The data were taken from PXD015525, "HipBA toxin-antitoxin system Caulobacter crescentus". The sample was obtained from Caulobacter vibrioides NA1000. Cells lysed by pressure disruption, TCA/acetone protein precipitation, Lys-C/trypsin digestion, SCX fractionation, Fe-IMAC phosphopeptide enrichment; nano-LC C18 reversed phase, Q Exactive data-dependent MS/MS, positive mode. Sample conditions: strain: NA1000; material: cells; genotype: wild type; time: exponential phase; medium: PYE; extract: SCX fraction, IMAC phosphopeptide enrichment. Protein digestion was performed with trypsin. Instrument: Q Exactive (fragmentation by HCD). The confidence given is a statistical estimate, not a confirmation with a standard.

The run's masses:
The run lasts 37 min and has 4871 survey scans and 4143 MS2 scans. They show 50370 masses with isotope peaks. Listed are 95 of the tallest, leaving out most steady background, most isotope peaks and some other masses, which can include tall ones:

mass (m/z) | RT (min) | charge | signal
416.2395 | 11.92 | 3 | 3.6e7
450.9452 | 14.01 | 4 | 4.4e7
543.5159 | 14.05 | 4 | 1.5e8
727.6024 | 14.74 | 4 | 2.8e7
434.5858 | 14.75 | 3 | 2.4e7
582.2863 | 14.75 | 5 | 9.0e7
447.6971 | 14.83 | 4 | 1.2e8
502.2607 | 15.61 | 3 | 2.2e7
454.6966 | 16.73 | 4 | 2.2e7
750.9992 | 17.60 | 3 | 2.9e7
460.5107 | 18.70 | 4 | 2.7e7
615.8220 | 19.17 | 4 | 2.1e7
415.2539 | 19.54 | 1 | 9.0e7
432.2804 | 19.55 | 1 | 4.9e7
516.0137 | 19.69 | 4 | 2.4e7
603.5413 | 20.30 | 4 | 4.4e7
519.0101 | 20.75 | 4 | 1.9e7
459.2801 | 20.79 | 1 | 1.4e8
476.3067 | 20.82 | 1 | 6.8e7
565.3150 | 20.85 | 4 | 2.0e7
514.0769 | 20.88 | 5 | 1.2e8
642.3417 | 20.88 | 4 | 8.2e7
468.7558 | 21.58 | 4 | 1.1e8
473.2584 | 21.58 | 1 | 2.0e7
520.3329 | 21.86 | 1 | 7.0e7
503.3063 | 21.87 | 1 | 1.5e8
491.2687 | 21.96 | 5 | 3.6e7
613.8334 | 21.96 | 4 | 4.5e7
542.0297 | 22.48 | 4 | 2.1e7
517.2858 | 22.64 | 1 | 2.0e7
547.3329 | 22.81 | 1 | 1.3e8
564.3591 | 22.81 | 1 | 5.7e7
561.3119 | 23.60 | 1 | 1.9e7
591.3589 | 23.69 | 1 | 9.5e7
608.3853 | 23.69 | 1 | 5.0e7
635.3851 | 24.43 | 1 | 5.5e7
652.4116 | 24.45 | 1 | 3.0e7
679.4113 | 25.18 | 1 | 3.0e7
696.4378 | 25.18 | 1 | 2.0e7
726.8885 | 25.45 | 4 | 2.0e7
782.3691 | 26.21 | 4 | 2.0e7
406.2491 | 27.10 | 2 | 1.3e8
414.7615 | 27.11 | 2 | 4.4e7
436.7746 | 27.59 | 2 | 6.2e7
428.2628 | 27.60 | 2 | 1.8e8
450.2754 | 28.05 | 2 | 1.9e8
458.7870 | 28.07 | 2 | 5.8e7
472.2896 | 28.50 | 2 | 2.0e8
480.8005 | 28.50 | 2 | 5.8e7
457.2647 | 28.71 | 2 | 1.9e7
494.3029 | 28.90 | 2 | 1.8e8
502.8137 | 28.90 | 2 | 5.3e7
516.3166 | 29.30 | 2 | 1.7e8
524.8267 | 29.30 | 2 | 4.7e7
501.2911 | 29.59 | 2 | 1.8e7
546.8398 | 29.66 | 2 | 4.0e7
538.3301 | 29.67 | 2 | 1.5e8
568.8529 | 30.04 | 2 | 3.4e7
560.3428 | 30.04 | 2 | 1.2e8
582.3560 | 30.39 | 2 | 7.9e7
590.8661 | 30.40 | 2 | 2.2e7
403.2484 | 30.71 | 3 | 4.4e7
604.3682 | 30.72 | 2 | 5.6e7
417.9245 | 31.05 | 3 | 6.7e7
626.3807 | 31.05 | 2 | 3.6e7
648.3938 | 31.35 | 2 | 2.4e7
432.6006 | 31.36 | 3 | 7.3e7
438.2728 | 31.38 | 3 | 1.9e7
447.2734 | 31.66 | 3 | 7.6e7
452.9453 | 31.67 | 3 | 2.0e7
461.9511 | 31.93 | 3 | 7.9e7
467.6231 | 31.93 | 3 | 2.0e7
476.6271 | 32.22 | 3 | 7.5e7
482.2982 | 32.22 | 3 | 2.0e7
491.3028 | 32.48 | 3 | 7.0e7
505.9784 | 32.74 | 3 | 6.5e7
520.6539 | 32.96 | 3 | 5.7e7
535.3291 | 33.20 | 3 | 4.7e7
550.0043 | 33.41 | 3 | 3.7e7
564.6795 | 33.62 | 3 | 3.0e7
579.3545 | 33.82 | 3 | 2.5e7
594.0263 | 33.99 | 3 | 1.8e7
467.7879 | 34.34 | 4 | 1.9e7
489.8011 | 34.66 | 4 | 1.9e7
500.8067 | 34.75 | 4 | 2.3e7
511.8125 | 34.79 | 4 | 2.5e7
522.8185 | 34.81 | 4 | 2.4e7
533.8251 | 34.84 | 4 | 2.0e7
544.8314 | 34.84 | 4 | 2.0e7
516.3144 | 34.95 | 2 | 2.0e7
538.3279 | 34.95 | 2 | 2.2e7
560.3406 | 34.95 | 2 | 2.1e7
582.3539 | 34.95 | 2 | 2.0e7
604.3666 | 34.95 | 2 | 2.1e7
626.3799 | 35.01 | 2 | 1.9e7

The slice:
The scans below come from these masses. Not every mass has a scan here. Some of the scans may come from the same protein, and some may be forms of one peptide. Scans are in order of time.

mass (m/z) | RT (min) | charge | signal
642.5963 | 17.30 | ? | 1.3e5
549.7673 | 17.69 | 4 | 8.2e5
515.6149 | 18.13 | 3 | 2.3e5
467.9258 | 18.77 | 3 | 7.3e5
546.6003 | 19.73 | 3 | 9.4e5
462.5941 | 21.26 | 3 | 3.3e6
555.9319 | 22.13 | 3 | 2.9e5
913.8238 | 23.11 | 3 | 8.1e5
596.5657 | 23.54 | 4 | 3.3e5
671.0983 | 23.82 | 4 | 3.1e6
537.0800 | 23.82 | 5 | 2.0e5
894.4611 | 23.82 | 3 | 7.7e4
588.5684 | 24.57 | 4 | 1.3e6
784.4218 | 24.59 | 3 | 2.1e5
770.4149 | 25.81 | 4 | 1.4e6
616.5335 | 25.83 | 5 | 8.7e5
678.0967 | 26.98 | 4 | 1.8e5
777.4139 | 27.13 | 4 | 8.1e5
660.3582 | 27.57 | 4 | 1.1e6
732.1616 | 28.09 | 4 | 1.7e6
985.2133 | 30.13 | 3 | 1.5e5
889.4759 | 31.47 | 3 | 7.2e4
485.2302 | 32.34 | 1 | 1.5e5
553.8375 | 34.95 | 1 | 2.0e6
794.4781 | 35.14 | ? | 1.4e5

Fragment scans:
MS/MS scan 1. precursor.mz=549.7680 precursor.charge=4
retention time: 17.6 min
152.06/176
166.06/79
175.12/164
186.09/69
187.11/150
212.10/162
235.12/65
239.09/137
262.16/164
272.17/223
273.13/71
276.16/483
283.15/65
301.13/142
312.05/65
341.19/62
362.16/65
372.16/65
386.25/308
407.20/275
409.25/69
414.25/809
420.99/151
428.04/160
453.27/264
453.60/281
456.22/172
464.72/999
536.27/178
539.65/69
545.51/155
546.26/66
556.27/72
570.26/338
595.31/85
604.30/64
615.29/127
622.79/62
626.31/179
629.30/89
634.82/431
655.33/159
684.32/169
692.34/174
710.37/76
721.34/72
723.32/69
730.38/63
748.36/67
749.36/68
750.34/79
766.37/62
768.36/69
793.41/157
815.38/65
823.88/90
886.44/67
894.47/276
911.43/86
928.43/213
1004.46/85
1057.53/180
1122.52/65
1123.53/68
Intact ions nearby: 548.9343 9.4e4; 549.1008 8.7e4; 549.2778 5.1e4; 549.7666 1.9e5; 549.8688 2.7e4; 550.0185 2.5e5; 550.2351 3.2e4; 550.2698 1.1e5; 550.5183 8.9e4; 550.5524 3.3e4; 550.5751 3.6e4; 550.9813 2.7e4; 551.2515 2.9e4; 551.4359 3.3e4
Assignment: RSGIHFDDPNYTTRPYEK
Certainty: probable
From: Probable oxidoreductase (CCNA_00403, A0A0H3C6R5)
Interpreted peaks: [(212.10, "internal PN"), (276.16, "y2"), (386.25, "a4"), (407.20, "b7^2"), (414.25, "b4"), (464.72, "b8^2"), (536.27, "y4"), (545.51, "prec-NH3^4"), (570.26, "b10^2"), (626.31, "y10-NH3^2"), (634.82, "y10^2"), (894.47, "y7"), (928.43, "b8"), (1057.53, "y8")]

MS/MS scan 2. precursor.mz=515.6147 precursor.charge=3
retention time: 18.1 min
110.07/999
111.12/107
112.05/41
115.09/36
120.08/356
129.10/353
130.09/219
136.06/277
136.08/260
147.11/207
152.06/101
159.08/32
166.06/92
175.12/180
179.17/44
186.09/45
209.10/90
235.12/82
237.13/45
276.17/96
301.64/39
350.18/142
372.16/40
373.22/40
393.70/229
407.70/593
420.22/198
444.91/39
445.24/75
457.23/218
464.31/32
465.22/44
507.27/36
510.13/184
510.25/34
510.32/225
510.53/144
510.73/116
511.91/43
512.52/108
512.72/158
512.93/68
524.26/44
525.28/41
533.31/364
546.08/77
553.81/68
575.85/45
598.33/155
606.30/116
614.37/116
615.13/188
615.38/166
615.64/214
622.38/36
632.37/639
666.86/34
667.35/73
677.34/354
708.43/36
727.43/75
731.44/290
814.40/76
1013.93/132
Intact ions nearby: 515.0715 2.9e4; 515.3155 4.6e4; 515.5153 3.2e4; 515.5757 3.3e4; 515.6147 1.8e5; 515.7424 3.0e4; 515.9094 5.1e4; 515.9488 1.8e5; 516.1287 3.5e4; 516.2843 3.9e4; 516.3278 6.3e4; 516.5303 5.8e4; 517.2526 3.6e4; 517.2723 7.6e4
Assignment: (fo)-ALHAQGAHVVLSGTR
Certainty: probable
From: 3-oxoacyl-[acyl-carrier-protein] reductase (CCNA_01747, A0A0H3C8Q3)
Interpreted peaks: [(110.07, "imm. H"), (159.08, "internal GT"), (175.12, "y1"), (186.09, "internal QG"), (209.10, "internal HA"), (237.13, "internal HV"), (276.17, "y2"), (350.18, "b3"), (407.70, "b8^2"), (420.22, "y4"), (444.91, "y13^3"), (457.23, "b9^2"), (533.31, "y5"), (598.33, "y12^2"), (606.30, "b6"), (632.37, "y6"), (666.86, "y13^2"), (677.34, "b7"), (731.44, "y7"), (814.40, "b8")]

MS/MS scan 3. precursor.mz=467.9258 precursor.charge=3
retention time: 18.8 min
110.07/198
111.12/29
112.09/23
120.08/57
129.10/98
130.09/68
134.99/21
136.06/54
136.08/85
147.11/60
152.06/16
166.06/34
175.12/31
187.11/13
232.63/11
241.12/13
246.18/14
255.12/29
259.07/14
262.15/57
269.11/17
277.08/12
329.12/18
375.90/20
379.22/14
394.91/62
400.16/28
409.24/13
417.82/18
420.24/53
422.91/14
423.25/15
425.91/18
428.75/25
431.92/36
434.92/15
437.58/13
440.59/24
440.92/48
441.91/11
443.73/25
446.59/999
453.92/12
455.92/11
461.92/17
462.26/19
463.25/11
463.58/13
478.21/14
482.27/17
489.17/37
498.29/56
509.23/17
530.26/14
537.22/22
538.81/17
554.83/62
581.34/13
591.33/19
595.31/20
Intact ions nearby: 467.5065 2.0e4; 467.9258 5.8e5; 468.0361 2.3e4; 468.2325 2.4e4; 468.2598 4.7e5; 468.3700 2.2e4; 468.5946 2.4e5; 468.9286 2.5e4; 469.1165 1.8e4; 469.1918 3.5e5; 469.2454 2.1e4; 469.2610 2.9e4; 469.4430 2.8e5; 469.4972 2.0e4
Assignment: (fo)-TM(ox)IRVPLRESR
Certainty: possible
From: Small ribosomal subunit protein uS5 (rpsE, B8H4F1), if the peptide is right
Interpreted peaks: [(112.09, "imm. R-NH3"), (175.12, "y1"), (259.07, "b2-H2O"), (262.15, "y2"), (277.08, "b2"), (375.90, "y9^3"), (379.22, "y6^2"), (420.24, "y7-NH3^2"), (428.75, "y7^2"), (446.59, "prec-CH4SO^3"), (461.92, "prec-H2O^3"), (462.26, "prec-NH3^3"), (482.27, "b4-CH4SO"), (498.29, "y8-NH3^2"), (530.26, "y4-NH3"), (554.83, "y9-NH3^2"), (581.34, "b5-CH4SO")]

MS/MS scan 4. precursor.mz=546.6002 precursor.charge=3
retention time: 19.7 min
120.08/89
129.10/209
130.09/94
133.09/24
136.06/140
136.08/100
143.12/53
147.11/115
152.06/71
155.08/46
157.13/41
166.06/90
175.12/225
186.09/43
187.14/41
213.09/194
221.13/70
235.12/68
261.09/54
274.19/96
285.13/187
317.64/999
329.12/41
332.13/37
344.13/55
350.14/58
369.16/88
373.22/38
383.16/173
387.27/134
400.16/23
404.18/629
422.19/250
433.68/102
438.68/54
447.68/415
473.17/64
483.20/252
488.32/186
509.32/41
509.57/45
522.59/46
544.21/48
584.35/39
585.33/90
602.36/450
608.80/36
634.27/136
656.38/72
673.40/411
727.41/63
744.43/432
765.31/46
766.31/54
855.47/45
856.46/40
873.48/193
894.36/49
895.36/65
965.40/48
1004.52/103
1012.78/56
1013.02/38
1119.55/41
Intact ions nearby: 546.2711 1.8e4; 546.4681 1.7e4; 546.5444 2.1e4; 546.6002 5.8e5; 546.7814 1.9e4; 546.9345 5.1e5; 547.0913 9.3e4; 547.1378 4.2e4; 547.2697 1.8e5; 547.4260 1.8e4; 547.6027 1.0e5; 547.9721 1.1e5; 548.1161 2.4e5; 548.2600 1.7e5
Assignment: HFHPDMEAANTLVR
Certainty: confident
From: Histidine ammonia-lyase (hutH, B8H2S1)
Interpreted peaks: [(120.08, "imm. F"), (175.12, "y1"), (186.09, "internal AN"), (213.09, "internal PD"), (235.12, "internal HP"), (261.09, "internal ME"), (274.19, "y2"), (285.13, "b2"), (317.64, "b5^2"), (344.13, "internal PDM"), (350.14, "internal HPD"), (383.16, "b6^2"), (387.27, "y3"), (404.18, "b3-H2O"), (422.19, "b3"), (438.68, "b7-H2O^2"), (447.68, "b7^2"), (473.17, "internal PDME"), (483.20, "b8^2"), (488.32, "y4"), (544.21, "internal PDMEA"), (584.35, "y5-H2O"), (585.33, "y5-NH3"), (602.36, "y5"), (608.80, "y11^2"), (634.27, "b5"), (656.38, "y6-NH3"), (673.40, "y6"), (727.41, "y7-NH3"), (744.43, "y7"), (765.31, "b6"), (855.47, "y8-H2O"), (873.48, "y8"), (894.36, "b7"), (965.40, "b8"), (1004.52, "y9"), (1119.55, "y10")]

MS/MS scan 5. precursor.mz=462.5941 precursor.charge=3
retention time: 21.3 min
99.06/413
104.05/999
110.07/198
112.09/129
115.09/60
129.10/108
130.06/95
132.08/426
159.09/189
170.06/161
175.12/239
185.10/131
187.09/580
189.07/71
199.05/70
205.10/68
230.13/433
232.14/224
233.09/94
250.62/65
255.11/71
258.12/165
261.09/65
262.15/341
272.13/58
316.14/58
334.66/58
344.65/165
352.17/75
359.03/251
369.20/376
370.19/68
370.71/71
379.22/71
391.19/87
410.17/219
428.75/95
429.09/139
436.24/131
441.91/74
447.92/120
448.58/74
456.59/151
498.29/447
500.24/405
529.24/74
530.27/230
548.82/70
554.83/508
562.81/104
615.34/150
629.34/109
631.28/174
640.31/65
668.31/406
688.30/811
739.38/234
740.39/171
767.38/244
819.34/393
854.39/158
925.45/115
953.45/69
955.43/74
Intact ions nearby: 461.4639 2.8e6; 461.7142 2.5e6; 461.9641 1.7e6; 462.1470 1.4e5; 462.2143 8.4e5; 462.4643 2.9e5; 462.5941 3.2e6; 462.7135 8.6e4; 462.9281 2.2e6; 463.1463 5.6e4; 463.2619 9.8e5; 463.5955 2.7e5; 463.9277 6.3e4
Assignment: (fo)-TMIRVPLRESR
Certainty: possible
Other candidates: T(fo)MIRVPLRESR (unlikely)
Same sequence; the site is what is uncertain.
From: Small ribosomal subunit protein uS5 (rpsE, B8H4F1), if the peptide is right
Interpreted peaks, assuming the first: [(104.05, "imm. M"), (112.09, "imm. R-NH3"), (175.12, "y1"), (233.09, "a2"), (261.09, "b2"), (262.15, "y2"), (370.71, "y6-NH3^2"), (379.22, "y6^2"), (391.19, "y3"), (428.75, "y7^2"), (456.59, "prec-H2O^3"), (498.29, "b8^2"), (530.27, "b4"), (554.83, "y9-NH3^2"), (562.81, "b9^2"), (629.34, "b5")]

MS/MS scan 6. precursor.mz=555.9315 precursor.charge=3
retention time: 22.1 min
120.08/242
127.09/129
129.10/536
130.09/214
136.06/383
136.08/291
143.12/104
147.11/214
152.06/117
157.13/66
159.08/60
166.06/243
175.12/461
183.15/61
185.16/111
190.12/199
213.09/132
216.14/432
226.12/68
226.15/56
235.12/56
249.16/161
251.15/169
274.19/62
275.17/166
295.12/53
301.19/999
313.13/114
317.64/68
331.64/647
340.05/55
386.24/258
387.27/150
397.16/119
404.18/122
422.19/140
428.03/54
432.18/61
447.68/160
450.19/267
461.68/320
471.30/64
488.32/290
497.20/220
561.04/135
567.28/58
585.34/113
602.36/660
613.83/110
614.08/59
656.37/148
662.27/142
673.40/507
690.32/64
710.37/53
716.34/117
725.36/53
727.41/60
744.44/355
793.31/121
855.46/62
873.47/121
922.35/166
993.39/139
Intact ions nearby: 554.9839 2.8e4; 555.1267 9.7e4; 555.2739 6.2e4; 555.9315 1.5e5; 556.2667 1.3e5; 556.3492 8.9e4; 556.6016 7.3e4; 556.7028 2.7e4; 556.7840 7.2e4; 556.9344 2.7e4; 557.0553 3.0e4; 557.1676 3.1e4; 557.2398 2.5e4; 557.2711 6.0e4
Relative to scan 4, this peptide measures about 27.99 Da heavier. The peaks in common include that scan's y1, y2, y3, y4, y5, y6 and y7. Moved by the same mass, divided by the ion's charge: that scan's b2 to 313.13, b3 to 450.19, b5 to 662.27, b5^2 to 331.64, b6 to 793.31.
Assignment: (fo)-HFHPDMEAANTLVR
Certainty: probable
From: Histidine ammonia-lyase (hutH, B8H2S1)
Interpreted peaks: [(120.08, "imm. F"), (166.06, "b1"), (175.12, "y1"), (213.09, "internal PD"), (235.12, "internal HP"), (274.19, "y2"), (313.13, "b2"), (331.64, "b5^2"), (387.27, "y3"), (397.16, "b6^2"), (422.19, "a3"), (432.18, "b3-H2O"), (450.19, "b3"), (461.68, "b7^2"), (488.32, "y4"), (497.20, "b8^2"), (585.34, "y5-NH3"), (602.36, "y5"), (656.37, "y6-NH3"), (662.27, "b5"), (673.40, "y6"), (727.41, "y7-NH3"), (744.44, "y7"), (793.31, "b6"), (855.46, "y8-H2O"), (922.35, "b7"), (993.39, "b8")]

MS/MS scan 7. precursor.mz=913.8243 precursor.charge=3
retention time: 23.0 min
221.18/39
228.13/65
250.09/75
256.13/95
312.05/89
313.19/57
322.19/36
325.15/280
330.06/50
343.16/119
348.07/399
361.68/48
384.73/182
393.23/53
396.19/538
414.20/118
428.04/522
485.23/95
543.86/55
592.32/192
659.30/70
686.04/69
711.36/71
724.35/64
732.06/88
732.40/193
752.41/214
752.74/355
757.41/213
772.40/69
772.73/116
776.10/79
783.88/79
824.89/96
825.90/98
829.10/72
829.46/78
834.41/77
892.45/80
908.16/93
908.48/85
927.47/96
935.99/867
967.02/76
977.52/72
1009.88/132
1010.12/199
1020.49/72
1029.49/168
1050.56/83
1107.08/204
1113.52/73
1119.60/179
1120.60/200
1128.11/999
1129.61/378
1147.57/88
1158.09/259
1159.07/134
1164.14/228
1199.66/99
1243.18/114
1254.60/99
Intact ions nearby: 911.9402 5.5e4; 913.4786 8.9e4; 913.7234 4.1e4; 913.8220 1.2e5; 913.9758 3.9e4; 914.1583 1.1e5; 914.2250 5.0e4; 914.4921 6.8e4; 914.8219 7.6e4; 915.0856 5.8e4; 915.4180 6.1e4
Assignment: (fo)-NISAAPLIAETSRPAPQPEPARPTAR
Certainty: possible
From: Cell division protein FtsZ (ftsZ, B8H080), if the peptide is right
Interpreted peaks: [(228.13, "a2"), (256.13, "b2"), (325.15, "b3-H2O"), (343.16, "b3"), (384.73, "y7^2"), (396.19, "b4-H2O"), (414.20, "b4"), (485.23, "b5"), (977.52, "y9-NH3"), (1119.60, "y21-NH3^2"), (1128.11, "y21^2")]

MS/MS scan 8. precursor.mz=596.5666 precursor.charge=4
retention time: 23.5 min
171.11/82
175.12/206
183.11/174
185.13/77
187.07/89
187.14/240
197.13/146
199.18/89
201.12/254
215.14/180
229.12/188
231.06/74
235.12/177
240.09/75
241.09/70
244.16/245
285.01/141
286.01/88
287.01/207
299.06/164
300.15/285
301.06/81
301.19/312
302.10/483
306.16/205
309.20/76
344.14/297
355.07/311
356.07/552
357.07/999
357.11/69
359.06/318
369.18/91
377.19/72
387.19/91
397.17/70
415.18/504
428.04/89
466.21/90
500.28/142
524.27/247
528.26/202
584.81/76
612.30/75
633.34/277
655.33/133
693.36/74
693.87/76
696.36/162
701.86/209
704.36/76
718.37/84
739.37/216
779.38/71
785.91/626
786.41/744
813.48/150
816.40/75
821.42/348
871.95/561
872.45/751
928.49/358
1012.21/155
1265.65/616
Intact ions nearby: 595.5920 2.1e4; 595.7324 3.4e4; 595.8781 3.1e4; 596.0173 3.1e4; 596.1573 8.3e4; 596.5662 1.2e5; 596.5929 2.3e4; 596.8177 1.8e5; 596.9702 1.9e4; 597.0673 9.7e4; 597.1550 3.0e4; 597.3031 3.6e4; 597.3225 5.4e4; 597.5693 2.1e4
Assignment: LDDAIITAPAHPHW(diox)SGAALIGPK
Certainty: probable
From: PDZ domain family protein (CCNA_00150, A0A0H3C2W3)
Interpreted peaks: [(201.12, "a2"), (229.12, "b2"), (244.16, "y2"), (300.15, "internal DAI"), (301.19, "y3"), (302.10, "internal DDA"), (306.16, "internal PAH"), (344.14, "b3"), (377.19, "internal APAH"), (387.19, "a4"), (397.17, "b4-H2O"), (415.18, "b4"), (524.27, "y15^3"), (528.26, "b5"), (584.81, "y11^2"), (633.34, "y12^2"), (701.86, "y13^2"), (785.91, "y15^2"), (786.41, "y15^2 M+1"), (813.48, "y9"), (821.42, "y16^2"), (871.95, "y17^2"), (872.45, "y17^2 M+1"), (928.49, "y18^2"), (1265.65, "y12")]

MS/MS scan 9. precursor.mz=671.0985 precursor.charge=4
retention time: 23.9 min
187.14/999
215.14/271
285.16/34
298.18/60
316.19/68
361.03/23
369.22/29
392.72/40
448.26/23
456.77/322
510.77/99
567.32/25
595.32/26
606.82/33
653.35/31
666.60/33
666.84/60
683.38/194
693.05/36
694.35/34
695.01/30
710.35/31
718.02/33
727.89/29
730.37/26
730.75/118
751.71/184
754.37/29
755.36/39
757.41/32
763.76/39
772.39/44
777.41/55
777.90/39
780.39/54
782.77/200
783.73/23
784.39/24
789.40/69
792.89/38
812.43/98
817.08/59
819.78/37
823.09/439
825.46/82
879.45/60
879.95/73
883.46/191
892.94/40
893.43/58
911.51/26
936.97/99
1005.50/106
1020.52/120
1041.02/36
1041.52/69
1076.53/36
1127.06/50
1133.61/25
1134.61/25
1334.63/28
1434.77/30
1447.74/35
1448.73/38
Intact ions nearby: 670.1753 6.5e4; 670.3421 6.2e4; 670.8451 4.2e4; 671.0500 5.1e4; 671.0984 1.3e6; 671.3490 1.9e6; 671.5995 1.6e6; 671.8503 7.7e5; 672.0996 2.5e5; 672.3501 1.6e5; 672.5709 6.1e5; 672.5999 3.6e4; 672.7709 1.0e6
Assignment: TITLTAAHDGFTFTALHAEPEGPRK
Certainty: confident
From: Carboxymethylenebutenolidase (CCNA_00511, A0A0H3C611)
Interpreted peaks: [(187.14, "a2"), (215.14, "b2"), (285.16, "y5-NH3^2"), (298.18, "b3-H2O"), (316.19, "b3"), (510.77, "y9^2"), (653.35, "y12^2"), (666.60, "prec-H2O^4"), (666.84, "prec-NH3^4"), (683.38, "y6"), (694.35, "y19^3"), (718.02, "y20^3"), (730.37, "b14-H2O^2"), (751.71, "y21^3"), (777.41, "y14^2"), (789.40, "y22^3"), (812.43, "y7"), (823.09, "y23^3"), (879.45, "y16^2"), (879.95, "y16^2 M+1"), (883.46, "y8"), (936.97, "y17^2"), (1005.50, "y18^2"), (1020.52, "y9"), (1041.02, "y19^2"), (1041.52, "y19^2 M+1"), (1076.53, "y20^2"), (1127.06, "y21^2"), (1133.61, "y10"), (1134.61, "y10 M+1")]

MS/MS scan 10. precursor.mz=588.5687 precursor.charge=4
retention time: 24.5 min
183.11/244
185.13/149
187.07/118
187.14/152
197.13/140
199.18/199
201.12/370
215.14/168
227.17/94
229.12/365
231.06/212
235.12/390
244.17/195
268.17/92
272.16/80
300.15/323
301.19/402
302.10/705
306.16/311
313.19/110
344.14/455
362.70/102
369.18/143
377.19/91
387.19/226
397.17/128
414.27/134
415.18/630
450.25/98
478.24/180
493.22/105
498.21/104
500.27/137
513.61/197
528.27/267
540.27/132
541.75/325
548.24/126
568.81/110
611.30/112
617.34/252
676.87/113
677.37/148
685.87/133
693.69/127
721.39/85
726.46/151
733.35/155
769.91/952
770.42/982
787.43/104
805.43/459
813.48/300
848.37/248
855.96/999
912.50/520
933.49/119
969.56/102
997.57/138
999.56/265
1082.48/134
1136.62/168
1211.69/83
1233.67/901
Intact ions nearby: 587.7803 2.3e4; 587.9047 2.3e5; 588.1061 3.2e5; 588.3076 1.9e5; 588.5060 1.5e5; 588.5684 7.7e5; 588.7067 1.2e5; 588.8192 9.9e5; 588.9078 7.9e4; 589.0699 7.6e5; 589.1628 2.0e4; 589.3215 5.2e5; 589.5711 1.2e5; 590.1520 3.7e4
Compared with scan 8, this peptide measures about 31.99 Da lighter. Recurring here: that scan's b2, b3, b4, b5, y2, y3 and y9. Moved by the same mass, divided by the ion's charge: scan 8's y11^2 to 568.81, y12 to 1233.67, y12^2 to 617.34, y13^2 to 685.87, y15^2 to 769.91.
Assignment: LDDAIITAPAHPHWSGAALIGPK
Certainty: confident
From: PDZ domain family protein (CCNA_00150, A0A0H3C2W3)
Interpreted peaks: [(185.13, "internal AI"), (187.07, "internal DA"), (187.14, "internal IT-CO"), (197.13, "internal IT-H2O"), (199.18, "internal II-CO"), (201.12, "a2"), (215.14, "internal IT"), (227.17, "internal II"), (229.12, "b2"), (231.06, "internal DD"), (235.12, "internal HP"), (244.17, "y2"), (268.17, "internal IGP"), (300.15, "internal DAI"), (301.19, "y3"), (302.10, "internal DDA"), (306.16, "internal PAH"), (313.19, "internal GAAL"), (344.14, "b3"), (377.19, "internal APAH"), (387.19, "a4"), (397.17, "b4-H2O"), (414.27, "y4"), (415.18, "b4"), (500.27, "a5"), (513.61, "y15^3"), (528.27, "b5"), (540.27, "internal PAHPH"), (568.81, "y11^2"), (617.34, "y12^2"), (676.87, "y13-H2O^2"), (677.37, "y13-H2O^2 M+1"), (685.87, "y13^2"), (721.39, "y14^2"), (769.91, "y15^2"), (770.42, "y15^2 M+1"), (805.43, "y16^2"), (813.48, "y9"), (855.96, "y17^2"), (912.50, "y18^2"), (999.56, "y10"), (1136.62, "y11"), (1233.67, "y12")]

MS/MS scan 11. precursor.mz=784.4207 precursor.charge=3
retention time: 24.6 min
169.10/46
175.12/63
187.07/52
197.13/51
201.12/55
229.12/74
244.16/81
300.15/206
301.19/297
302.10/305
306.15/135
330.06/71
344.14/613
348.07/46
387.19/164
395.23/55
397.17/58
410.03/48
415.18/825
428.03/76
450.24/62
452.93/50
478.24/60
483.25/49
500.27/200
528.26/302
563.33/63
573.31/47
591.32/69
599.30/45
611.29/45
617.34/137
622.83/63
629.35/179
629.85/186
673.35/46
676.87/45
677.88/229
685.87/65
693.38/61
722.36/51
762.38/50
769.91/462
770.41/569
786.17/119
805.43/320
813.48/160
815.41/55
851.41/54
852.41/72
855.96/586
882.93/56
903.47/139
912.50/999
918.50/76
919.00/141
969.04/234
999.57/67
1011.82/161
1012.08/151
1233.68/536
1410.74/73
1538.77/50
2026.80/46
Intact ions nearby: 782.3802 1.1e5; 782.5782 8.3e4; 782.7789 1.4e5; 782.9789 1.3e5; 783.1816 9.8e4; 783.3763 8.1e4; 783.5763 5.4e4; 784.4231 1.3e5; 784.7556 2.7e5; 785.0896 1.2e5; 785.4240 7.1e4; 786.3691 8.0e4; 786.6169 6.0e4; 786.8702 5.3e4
The same neutral mass as scan 10, at another charge and at about the same time. The peaks in common include that scan's y10, y12, y12^2, y13^2, y15^2, y16^2, y17^2 and y18^2.
Assignment: LDDAIITAPAHPHWSGAALIGPK
Certainty: confident
From: PDZ domain family protein (CCNA_00150, A0A0H3C2W3)
Interpreted peaks: [(169.10, "internal AP"), (187.07, "internal DA"), (201.12, "a2"), (229.12, "b2"), (244.16, "y2"), (300.15, "internal DAI"), (301.19, "y3"), (302.10, "internal DDA"), (306.15, "internal PAH"), (344.14, "b3"), (387.19, "a4"), (397.17, "b4-H2O"), (415.18, "b4"), (500.27, "a5"), (528.26, "b5"), (617.34, "y12^2"), (676.87, "y13-H2O^2"), (685.87, "y13^2"), (769.91, "y15^2"), (770.41, "y15^2 M+1"), (805.43, "y16^2"), (813.48, "y9"), (855.96, "y17^2"), (912.50, "y18^2"), (969.04, "y19^2"), (999.57, "y10"), (1233.68, "y12"), (1538.77, "b14")]

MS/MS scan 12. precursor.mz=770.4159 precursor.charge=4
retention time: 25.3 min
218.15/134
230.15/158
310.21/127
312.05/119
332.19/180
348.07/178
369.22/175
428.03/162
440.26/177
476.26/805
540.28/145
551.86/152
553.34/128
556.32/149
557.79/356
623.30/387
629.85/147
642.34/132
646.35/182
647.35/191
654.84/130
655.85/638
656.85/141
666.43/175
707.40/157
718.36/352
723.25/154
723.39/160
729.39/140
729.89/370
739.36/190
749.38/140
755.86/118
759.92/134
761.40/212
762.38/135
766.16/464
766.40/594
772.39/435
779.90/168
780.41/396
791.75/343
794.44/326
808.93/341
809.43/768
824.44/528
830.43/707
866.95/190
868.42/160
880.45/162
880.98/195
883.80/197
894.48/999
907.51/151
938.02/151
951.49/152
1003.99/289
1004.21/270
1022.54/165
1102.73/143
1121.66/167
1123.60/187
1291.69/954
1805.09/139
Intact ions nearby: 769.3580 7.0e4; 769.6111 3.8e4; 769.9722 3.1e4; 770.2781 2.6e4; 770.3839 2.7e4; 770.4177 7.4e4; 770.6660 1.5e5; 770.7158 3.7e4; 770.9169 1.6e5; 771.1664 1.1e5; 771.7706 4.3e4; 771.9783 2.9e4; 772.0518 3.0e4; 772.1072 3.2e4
Assignment: RAQVAGRPDYPVFTTKPATDLSYLVNAK
Certainty: confident
From: Bifunctional protein PutA (putA, A0A0H3C5Q1)
Interpreted peaks: [(218.15, "y2"), (332.19, "y3"), (476.26, "b9^2"), (557.79, "b10^2"), (646.35, "y12^2"), (647.35, "b12-NH3^2"), (655.85, "b12^2"), (707.40, "y6"), (729.39, "b13^2"), (766.16, "prec-NH3^4"), (766.40, "prec-NH3^4 M+1"), (779.90, "b14^2"), (794.44, "y7"), (830.43, "b15^2"), (894.48, "b16^2"), (907.51, "y8"), (1022.54, "y9"), (1123.60, "y10"), (1291.69, "y12")]

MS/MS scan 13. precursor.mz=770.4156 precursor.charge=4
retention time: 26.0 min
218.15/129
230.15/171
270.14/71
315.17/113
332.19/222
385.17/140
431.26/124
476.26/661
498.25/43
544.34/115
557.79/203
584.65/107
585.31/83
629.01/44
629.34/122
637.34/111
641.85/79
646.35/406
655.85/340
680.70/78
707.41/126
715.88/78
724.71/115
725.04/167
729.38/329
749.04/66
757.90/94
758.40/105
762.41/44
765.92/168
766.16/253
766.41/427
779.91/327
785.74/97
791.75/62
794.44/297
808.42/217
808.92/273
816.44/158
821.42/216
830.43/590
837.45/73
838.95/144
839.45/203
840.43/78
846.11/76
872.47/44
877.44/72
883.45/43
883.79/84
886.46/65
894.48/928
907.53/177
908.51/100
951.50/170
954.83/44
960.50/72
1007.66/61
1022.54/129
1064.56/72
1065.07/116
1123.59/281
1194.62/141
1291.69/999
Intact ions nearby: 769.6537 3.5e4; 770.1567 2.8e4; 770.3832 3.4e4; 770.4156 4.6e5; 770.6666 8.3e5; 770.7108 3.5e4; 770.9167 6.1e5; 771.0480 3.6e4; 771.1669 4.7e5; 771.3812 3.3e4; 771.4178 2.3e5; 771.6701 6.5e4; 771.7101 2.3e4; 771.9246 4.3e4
The same precursor as scan 12. Shared peaks include that scan's y2, y3, y6, y7, y9, y10, y12 and y12^2.
Assignment: RAQVAGRPDYPVFTTKPATDLSYLVNAK
Certainty: confident
From: Bifunctional protein PutA (putA, A0A0H3C5Q1)
Interpreted peaks: [(218.15, "y2"), (230.15, "internal TK"), (270.14, "internal PAT"), (315.17, "y3-NH3"), (332.19, "y3"), (385.17, "internal PATD"), (431.26, "y4"), (476.26, "b9^2"), (498.25, "internal PATDL"), (544.34, "y5"), (557.79, "b10^2"), (629.01, "b17^3"), (637.34, "y12-H2O^2"), (646.35, "y12^2"), (655.85, "b12^2"), (707.41, "y6"), (724.71, "b20^3"), (725.04, "b20^3 M+1"), (729.38, "b13^2"), (762.41, "b21^3"), (765.92, "prec-H2O^4"), (766.16, "prec-NH3^4"), (766.41, "prec-NH3^4 M+1"), (779.91, "b14^2"), (794.44, "y7"), (821.42, "b15-H2O^2"), (830.43, "b15^2"), (894.48, "b16^2"), (951.50, "b9"), (1022.54, "y9"), (1064.56, "y19^2"), (1065.07, "y19^2 M+1"), (1123.59, "y10"), (1194.62, "y11"), (1291.69, "y12")]

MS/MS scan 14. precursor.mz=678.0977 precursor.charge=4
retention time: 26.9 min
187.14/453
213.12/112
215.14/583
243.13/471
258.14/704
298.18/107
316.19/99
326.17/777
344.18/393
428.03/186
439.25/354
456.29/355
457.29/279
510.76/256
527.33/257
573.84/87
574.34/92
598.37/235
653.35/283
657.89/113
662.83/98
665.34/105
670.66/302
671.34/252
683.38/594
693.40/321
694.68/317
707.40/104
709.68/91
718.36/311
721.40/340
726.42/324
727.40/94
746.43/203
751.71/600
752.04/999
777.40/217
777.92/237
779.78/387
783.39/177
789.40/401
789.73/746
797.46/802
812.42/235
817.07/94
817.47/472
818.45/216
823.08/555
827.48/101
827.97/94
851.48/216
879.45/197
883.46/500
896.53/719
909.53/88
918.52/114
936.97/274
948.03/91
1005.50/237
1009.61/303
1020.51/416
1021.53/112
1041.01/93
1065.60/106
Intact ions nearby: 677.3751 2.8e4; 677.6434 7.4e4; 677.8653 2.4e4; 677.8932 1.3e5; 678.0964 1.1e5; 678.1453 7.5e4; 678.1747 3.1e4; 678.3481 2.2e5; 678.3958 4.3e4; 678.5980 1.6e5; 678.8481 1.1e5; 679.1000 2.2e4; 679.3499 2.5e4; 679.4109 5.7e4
Compared with scan 9, the neutral mass is about 28.00 Da heavier. The peaks in common include scan 9's y12^2, y14^2, y16^2, y17^2, y18^2, y19^2, y22^3 and y23^3. Shifted by that mass: scan 9's b2 to 243.13, b3 to 344.18.
Assignment: (fo)-TITLTAAHDGFTFTALHAEPEGPRK
Certainty: likely
From: Carboxymethylenebutenolidase (CCNA_00511, A0A0H3C611), if the peptide is right
Interpreted peaks: [(215.14, "a2"), (243.13, "b2"), (316.19, "a3"), (326.17, "b3-H2O"), (344.18, "b3"), (439.25, "b4-H2O"), (457.29, "y4"), (510.76, "y9^2"), (653.35, "y12^2"), (670.66, "y18^3"), (683.38, "y6"), (718.36, "y13-NH3^2"), (751.71, "b21^3"), (752.04, "b21^3 M+1"), (777.40, "y14^2"), (789.40, "y22^3"), (789.73, "y22^3 M+1"), (812.42, "y7"), (823.08, "y23^3"), (879.45, "y16^2"), (883.46, "y8"), (936.97, "y17^2"), (1005.50, "y18^2"), (1020.51, "y9"), (1041.01, "y19^2")]

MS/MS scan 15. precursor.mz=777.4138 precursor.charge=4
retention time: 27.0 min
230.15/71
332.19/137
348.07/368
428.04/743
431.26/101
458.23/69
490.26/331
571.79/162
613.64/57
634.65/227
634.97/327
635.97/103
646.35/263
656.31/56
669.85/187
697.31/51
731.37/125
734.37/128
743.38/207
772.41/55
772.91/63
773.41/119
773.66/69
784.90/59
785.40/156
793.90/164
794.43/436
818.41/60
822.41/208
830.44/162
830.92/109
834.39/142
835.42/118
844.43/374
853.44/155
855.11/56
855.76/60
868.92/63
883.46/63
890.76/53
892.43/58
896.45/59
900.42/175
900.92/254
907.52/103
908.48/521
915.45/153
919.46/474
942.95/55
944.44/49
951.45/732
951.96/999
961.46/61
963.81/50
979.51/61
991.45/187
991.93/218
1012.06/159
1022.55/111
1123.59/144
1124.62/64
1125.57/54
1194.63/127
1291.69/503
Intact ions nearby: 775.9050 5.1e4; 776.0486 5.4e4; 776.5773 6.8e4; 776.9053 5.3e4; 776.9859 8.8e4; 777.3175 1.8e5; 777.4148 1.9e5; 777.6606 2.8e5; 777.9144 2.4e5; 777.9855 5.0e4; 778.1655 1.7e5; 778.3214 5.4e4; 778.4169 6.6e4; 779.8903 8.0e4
Assignment: (fo)-RAQVAGRPDYPVFTTKPATDLSYLVNAK
Certainty: unlikely
From: Bifunctional protein PutA (putA, A0A0H3C5Q1), if the peptide is right
Interpreted peaks: [(332.19, "y3"), (431.26, "y4"), (490.26, "b9^2"), (571.79, "b10^2"), (646.35, "y12^2"), (669.85, "b12^2"), (734.37, "b13-H2O^2"), (743.38, "b13^2"), (772.91, "prec-H2O^4"), (784.90, "b14-H2O^2"), (785.40, "b14-NH3^2"), (793.90, "b14^2"), (794.43, "y7"), (835.42, "b15-H2O^2"), (844.43, "b15^2"), (855.11, "b23^3"), (907.52, "y8"), (908.48, "b16^2"), (979.51, "b9"), (1022.55, "y9"), (1123.59, "y10"), (1194.63, "y11"), (1291.69, "y12")]

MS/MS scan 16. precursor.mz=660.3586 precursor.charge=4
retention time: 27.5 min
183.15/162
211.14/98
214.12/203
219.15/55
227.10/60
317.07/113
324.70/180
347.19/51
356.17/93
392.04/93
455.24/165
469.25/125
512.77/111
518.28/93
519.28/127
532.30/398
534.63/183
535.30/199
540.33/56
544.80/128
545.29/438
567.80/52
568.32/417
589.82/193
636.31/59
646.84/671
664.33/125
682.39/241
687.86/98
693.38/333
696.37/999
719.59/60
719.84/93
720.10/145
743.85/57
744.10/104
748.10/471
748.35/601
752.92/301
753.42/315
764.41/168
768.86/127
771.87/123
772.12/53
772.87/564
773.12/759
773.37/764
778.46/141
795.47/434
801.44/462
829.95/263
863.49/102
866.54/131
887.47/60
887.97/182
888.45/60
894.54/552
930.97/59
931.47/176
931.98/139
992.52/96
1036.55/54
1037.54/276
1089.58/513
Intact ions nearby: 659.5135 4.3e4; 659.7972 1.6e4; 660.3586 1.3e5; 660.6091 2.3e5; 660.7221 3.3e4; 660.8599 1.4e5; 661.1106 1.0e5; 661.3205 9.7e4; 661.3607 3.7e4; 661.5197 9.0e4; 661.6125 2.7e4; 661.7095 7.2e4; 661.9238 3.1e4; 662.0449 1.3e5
Assignment: VFAHLPLSDGPIVNDSLTQVGFRR
Certainty: confident
From: Aspartate/glutamate leucyltransferase (bpt, B8GVD8)
Interpreted peaks: [(219.15, "a2"), (356.17, "internal FAH"), (455.24, "b4"), (469.25, "internal FAHL"), (518.28, "y4-NH3"), (519.28, "b10^2"), (532.30, "y9^2"), (534.63, "y14^3"), (540.33, "a5"), (567.80, "b11^2"), (568.32, "b5"), (589.82, "y10^2"), (646.84, "y11^2"), (687.86, "y12-NH3^2"), (696.37, "y12^2"), (752.92, "y13^2"), (753.42, "y13^2 M+1"), (778.46, "b7"), (801.44, "y14^2"), (829.95, "y15^2"), (863.49, "y7"), (887.47, "y16^2"), (930.97, "y17^2"), (1037.54, "b10")]

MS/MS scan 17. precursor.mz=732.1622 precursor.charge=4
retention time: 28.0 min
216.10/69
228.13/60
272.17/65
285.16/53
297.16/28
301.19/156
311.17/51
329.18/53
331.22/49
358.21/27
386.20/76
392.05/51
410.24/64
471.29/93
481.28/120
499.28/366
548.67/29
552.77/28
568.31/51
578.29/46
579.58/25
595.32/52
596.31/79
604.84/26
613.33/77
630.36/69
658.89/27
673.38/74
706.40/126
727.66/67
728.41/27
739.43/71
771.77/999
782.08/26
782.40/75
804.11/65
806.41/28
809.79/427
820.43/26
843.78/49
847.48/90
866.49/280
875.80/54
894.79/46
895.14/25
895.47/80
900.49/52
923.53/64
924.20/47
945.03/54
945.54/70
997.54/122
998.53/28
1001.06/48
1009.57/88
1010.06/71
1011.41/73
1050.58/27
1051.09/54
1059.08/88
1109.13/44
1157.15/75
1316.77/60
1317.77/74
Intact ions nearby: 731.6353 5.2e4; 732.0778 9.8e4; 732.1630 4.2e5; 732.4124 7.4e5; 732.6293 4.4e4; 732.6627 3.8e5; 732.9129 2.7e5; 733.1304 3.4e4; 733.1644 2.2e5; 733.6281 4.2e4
Assignment: ASGLGLNPVVEGQNLRIPIPPLTEERR
Certainty: probable
From: Ribosome-recycling factor (frr, B8GWS0)
Interpreted peaks: [(216.10, "b3"), (228.13, "internal LN"), (285.16, "internal GLN"), (301.19, "a4"), (311.17, "b4-H2O"), (329.18, "b4"), (331.22, "y2"), (358.21, "a5"), (386.20, "b5"), (410.24, "internal NPVV"), (481.28, "b6-H2O"), (499.28, "y8^2"), (595.32, "b7-H2O"), (596.31, "b7-NH3"), (613.33, "b7"), (630.36, "y16^3"), (673.38, "y17^3"), (706.40, "y18^3"), (727.66, "prec-H2O^4"), (739.43, "y19^3"), (771.77, "y20^3"), (809.79, "y21^3"), (847.48, "y22^3"), (866.49, "y23^3"), (900.49, "y7"), (945.03, "y16^2"), (945.54, "y16^2 M+1"), (997.54, "y8"), (1001.06, "y17-NH3^2"), (1009.57, "y17^2"), (1050.58, "y18-NH3^2"), (1051.09, "y18-NH3^2 M+1"), (1157.15, "y20^2")]

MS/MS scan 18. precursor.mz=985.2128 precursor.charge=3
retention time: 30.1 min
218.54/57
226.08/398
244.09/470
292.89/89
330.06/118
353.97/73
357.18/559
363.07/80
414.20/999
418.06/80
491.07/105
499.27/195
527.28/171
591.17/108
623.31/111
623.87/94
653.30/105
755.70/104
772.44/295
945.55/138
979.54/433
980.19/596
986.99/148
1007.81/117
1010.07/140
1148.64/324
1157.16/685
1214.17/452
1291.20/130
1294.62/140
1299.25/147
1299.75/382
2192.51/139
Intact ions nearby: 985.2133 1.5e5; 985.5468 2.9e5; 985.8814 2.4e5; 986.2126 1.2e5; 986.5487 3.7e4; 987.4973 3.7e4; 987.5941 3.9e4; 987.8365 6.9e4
Assignment: (fo)-ASGLGLNPVVEGQNLRIPIPPLTEERR
Certainty: possible
From: Ribosome-recycling factor (frr, B8GWS0), if the peptide is right
Interpreted peaks: [(226.08, "b3-H2O"), (244.09, "b3"), (357.18, "b4"), (414.20, "b5"), (499.27, "y8^2"), (527.28, "b6"), (623.31, "b7-H2O"), (979.54, "prec-NH3^3"), (1148.64, "y20-NH3^2"), (1157.16, "y20^2"), (1214.17, "y21^2")]

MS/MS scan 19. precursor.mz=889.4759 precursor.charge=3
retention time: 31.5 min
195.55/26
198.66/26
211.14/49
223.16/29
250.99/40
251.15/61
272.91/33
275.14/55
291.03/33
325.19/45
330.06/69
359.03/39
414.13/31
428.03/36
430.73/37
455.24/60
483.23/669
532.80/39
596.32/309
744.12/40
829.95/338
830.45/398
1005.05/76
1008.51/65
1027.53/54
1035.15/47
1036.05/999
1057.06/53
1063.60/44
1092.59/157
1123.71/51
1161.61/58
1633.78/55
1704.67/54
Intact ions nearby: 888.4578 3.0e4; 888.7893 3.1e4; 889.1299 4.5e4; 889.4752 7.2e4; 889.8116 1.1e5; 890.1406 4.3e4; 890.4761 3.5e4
Assignment: (fo)-VFAHLPLSDGPIVNDSLTQVGFRR
Certainty: possible
From: Aspartate/glutamate leucyltransferase (bpt, B8GVD8), if the peptide is right
Interpreted peaks: [(211.14, "internal LP"), (223.16, "internal HL-CO"), (251.15, "internal HL"), (275.14, "b2"), (455.24, "a4"), (483.23, "b4"), (596.32, "b5"), (829.95, "y15^2"), (830.45, "y15^2 M+1"), (1008.51, "b9"), (1027.53, "y19-NH3^2"), (1036.05, "y19^2"), (1063.60, "y9"), (1092.59, "y20^2"), (1161.61, "y10-NH3")]

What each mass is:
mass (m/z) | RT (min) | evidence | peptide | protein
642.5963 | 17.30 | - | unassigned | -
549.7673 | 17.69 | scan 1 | RSGIHFDDPNYTTRPYEK | Probable oxidoreductase (A0A0H3C6R5)
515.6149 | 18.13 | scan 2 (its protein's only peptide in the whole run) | (fo)-ALHAQGAHVVLSGTR | 3-oxoacyl-[acyl-carrier-protein] reductase (A0A0H3C8Q3) (rests on one peptide)
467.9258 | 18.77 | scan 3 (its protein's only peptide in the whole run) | (fo)-TM(ox)IRVPLRESR (only a guess) | rpsE, if the peptide is right (rests on one peptide)
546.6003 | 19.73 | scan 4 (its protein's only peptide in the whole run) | HFHPDMEAANTLVR | hutH (rests on one peptide)
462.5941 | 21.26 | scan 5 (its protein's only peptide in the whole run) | (fo)-TMIRVPLRESR (uncertain) | rpsE, if the peptide is right (rests on one peptide)
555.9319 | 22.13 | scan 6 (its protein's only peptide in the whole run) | (fo)-HFHPDMEAANTLVR | hutH (rests on one peptide)
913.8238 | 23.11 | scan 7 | (fo)-NISAAPLIAETSRPAPQPEPARPTAR (only a guess) | ftsZ, if the peptide is right
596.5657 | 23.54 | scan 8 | LDDAIITAPAHPHW(diox)SGAALIGPK | PDZ domain family protein (A0A0H3C2W3)
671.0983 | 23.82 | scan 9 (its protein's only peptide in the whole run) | TITLTAAHDGFTFTALHAEPEGPRK | Carboxymethylenebutenolidase (A0A0H3C611) (rests on one peptide)
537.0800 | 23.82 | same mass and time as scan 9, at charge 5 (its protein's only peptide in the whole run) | TITLTAAHDGFTFTALHAEPEGPRK | Carboxymethylenebutenolidase (A0A0H3C611) (rests on one peptide)
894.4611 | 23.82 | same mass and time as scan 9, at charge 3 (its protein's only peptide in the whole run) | TITLTAAHDGFTFTALHAEPEGPRK | Carboxymethylenebutenolidase (A0A0H3C611) (rests on one peptide)
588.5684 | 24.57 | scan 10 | LDDAIITAPAHPHWSGAALIGPK | PDZ domain family protein (A0A0H3C2W3)
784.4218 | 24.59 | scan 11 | LDDAIITAPAHPHWSGAALIGPK | PDZ domain family protein (A0A0H3C2W3)
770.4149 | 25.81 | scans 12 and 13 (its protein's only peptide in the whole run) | RAQVAGRPDYPVFTTKPATDLSYLVNAK | putA (rests on one peptide)
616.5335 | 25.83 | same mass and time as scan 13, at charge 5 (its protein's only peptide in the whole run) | RAQVAGRPDYPVFTTKPATDLSYLVNAK | putA (rests on one peptide)
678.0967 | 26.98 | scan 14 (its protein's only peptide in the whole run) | (fo)-TITLTAAHDGFTFTALHAEPEGPRK (uncertain) | Carboxymethylenebutenolidase (A0A0H3C611), if the peptide is right (rests on one peptide)
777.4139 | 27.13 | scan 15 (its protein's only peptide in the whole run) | (fo)-RAQVAGRPDYPVFTTKPATDLSYLVNAK (only a guess) | putA, if the peptide is right (rests on one peptide)
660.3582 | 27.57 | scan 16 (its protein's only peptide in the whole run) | VFAHLPLSDGPIVNDSLTQVGFRR | bpt (rests on one peptide)
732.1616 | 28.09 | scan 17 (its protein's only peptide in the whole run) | ASGLGLNPVVEGQNLRIPIPPLTEERR | frr (rests on one peptide)
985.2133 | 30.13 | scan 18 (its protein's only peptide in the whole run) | (fo)-ASGLGLNPVVEGQNLRIPIPPLTEERR (only a guess) | frr, if the peptide is right (rests on one peptide)
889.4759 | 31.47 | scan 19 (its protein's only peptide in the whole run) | (fo)-VFAHLPLSDGPIVNDSLTQVGFRR (only a guess) | bpt, if the peptide is right (rests on one peptide)
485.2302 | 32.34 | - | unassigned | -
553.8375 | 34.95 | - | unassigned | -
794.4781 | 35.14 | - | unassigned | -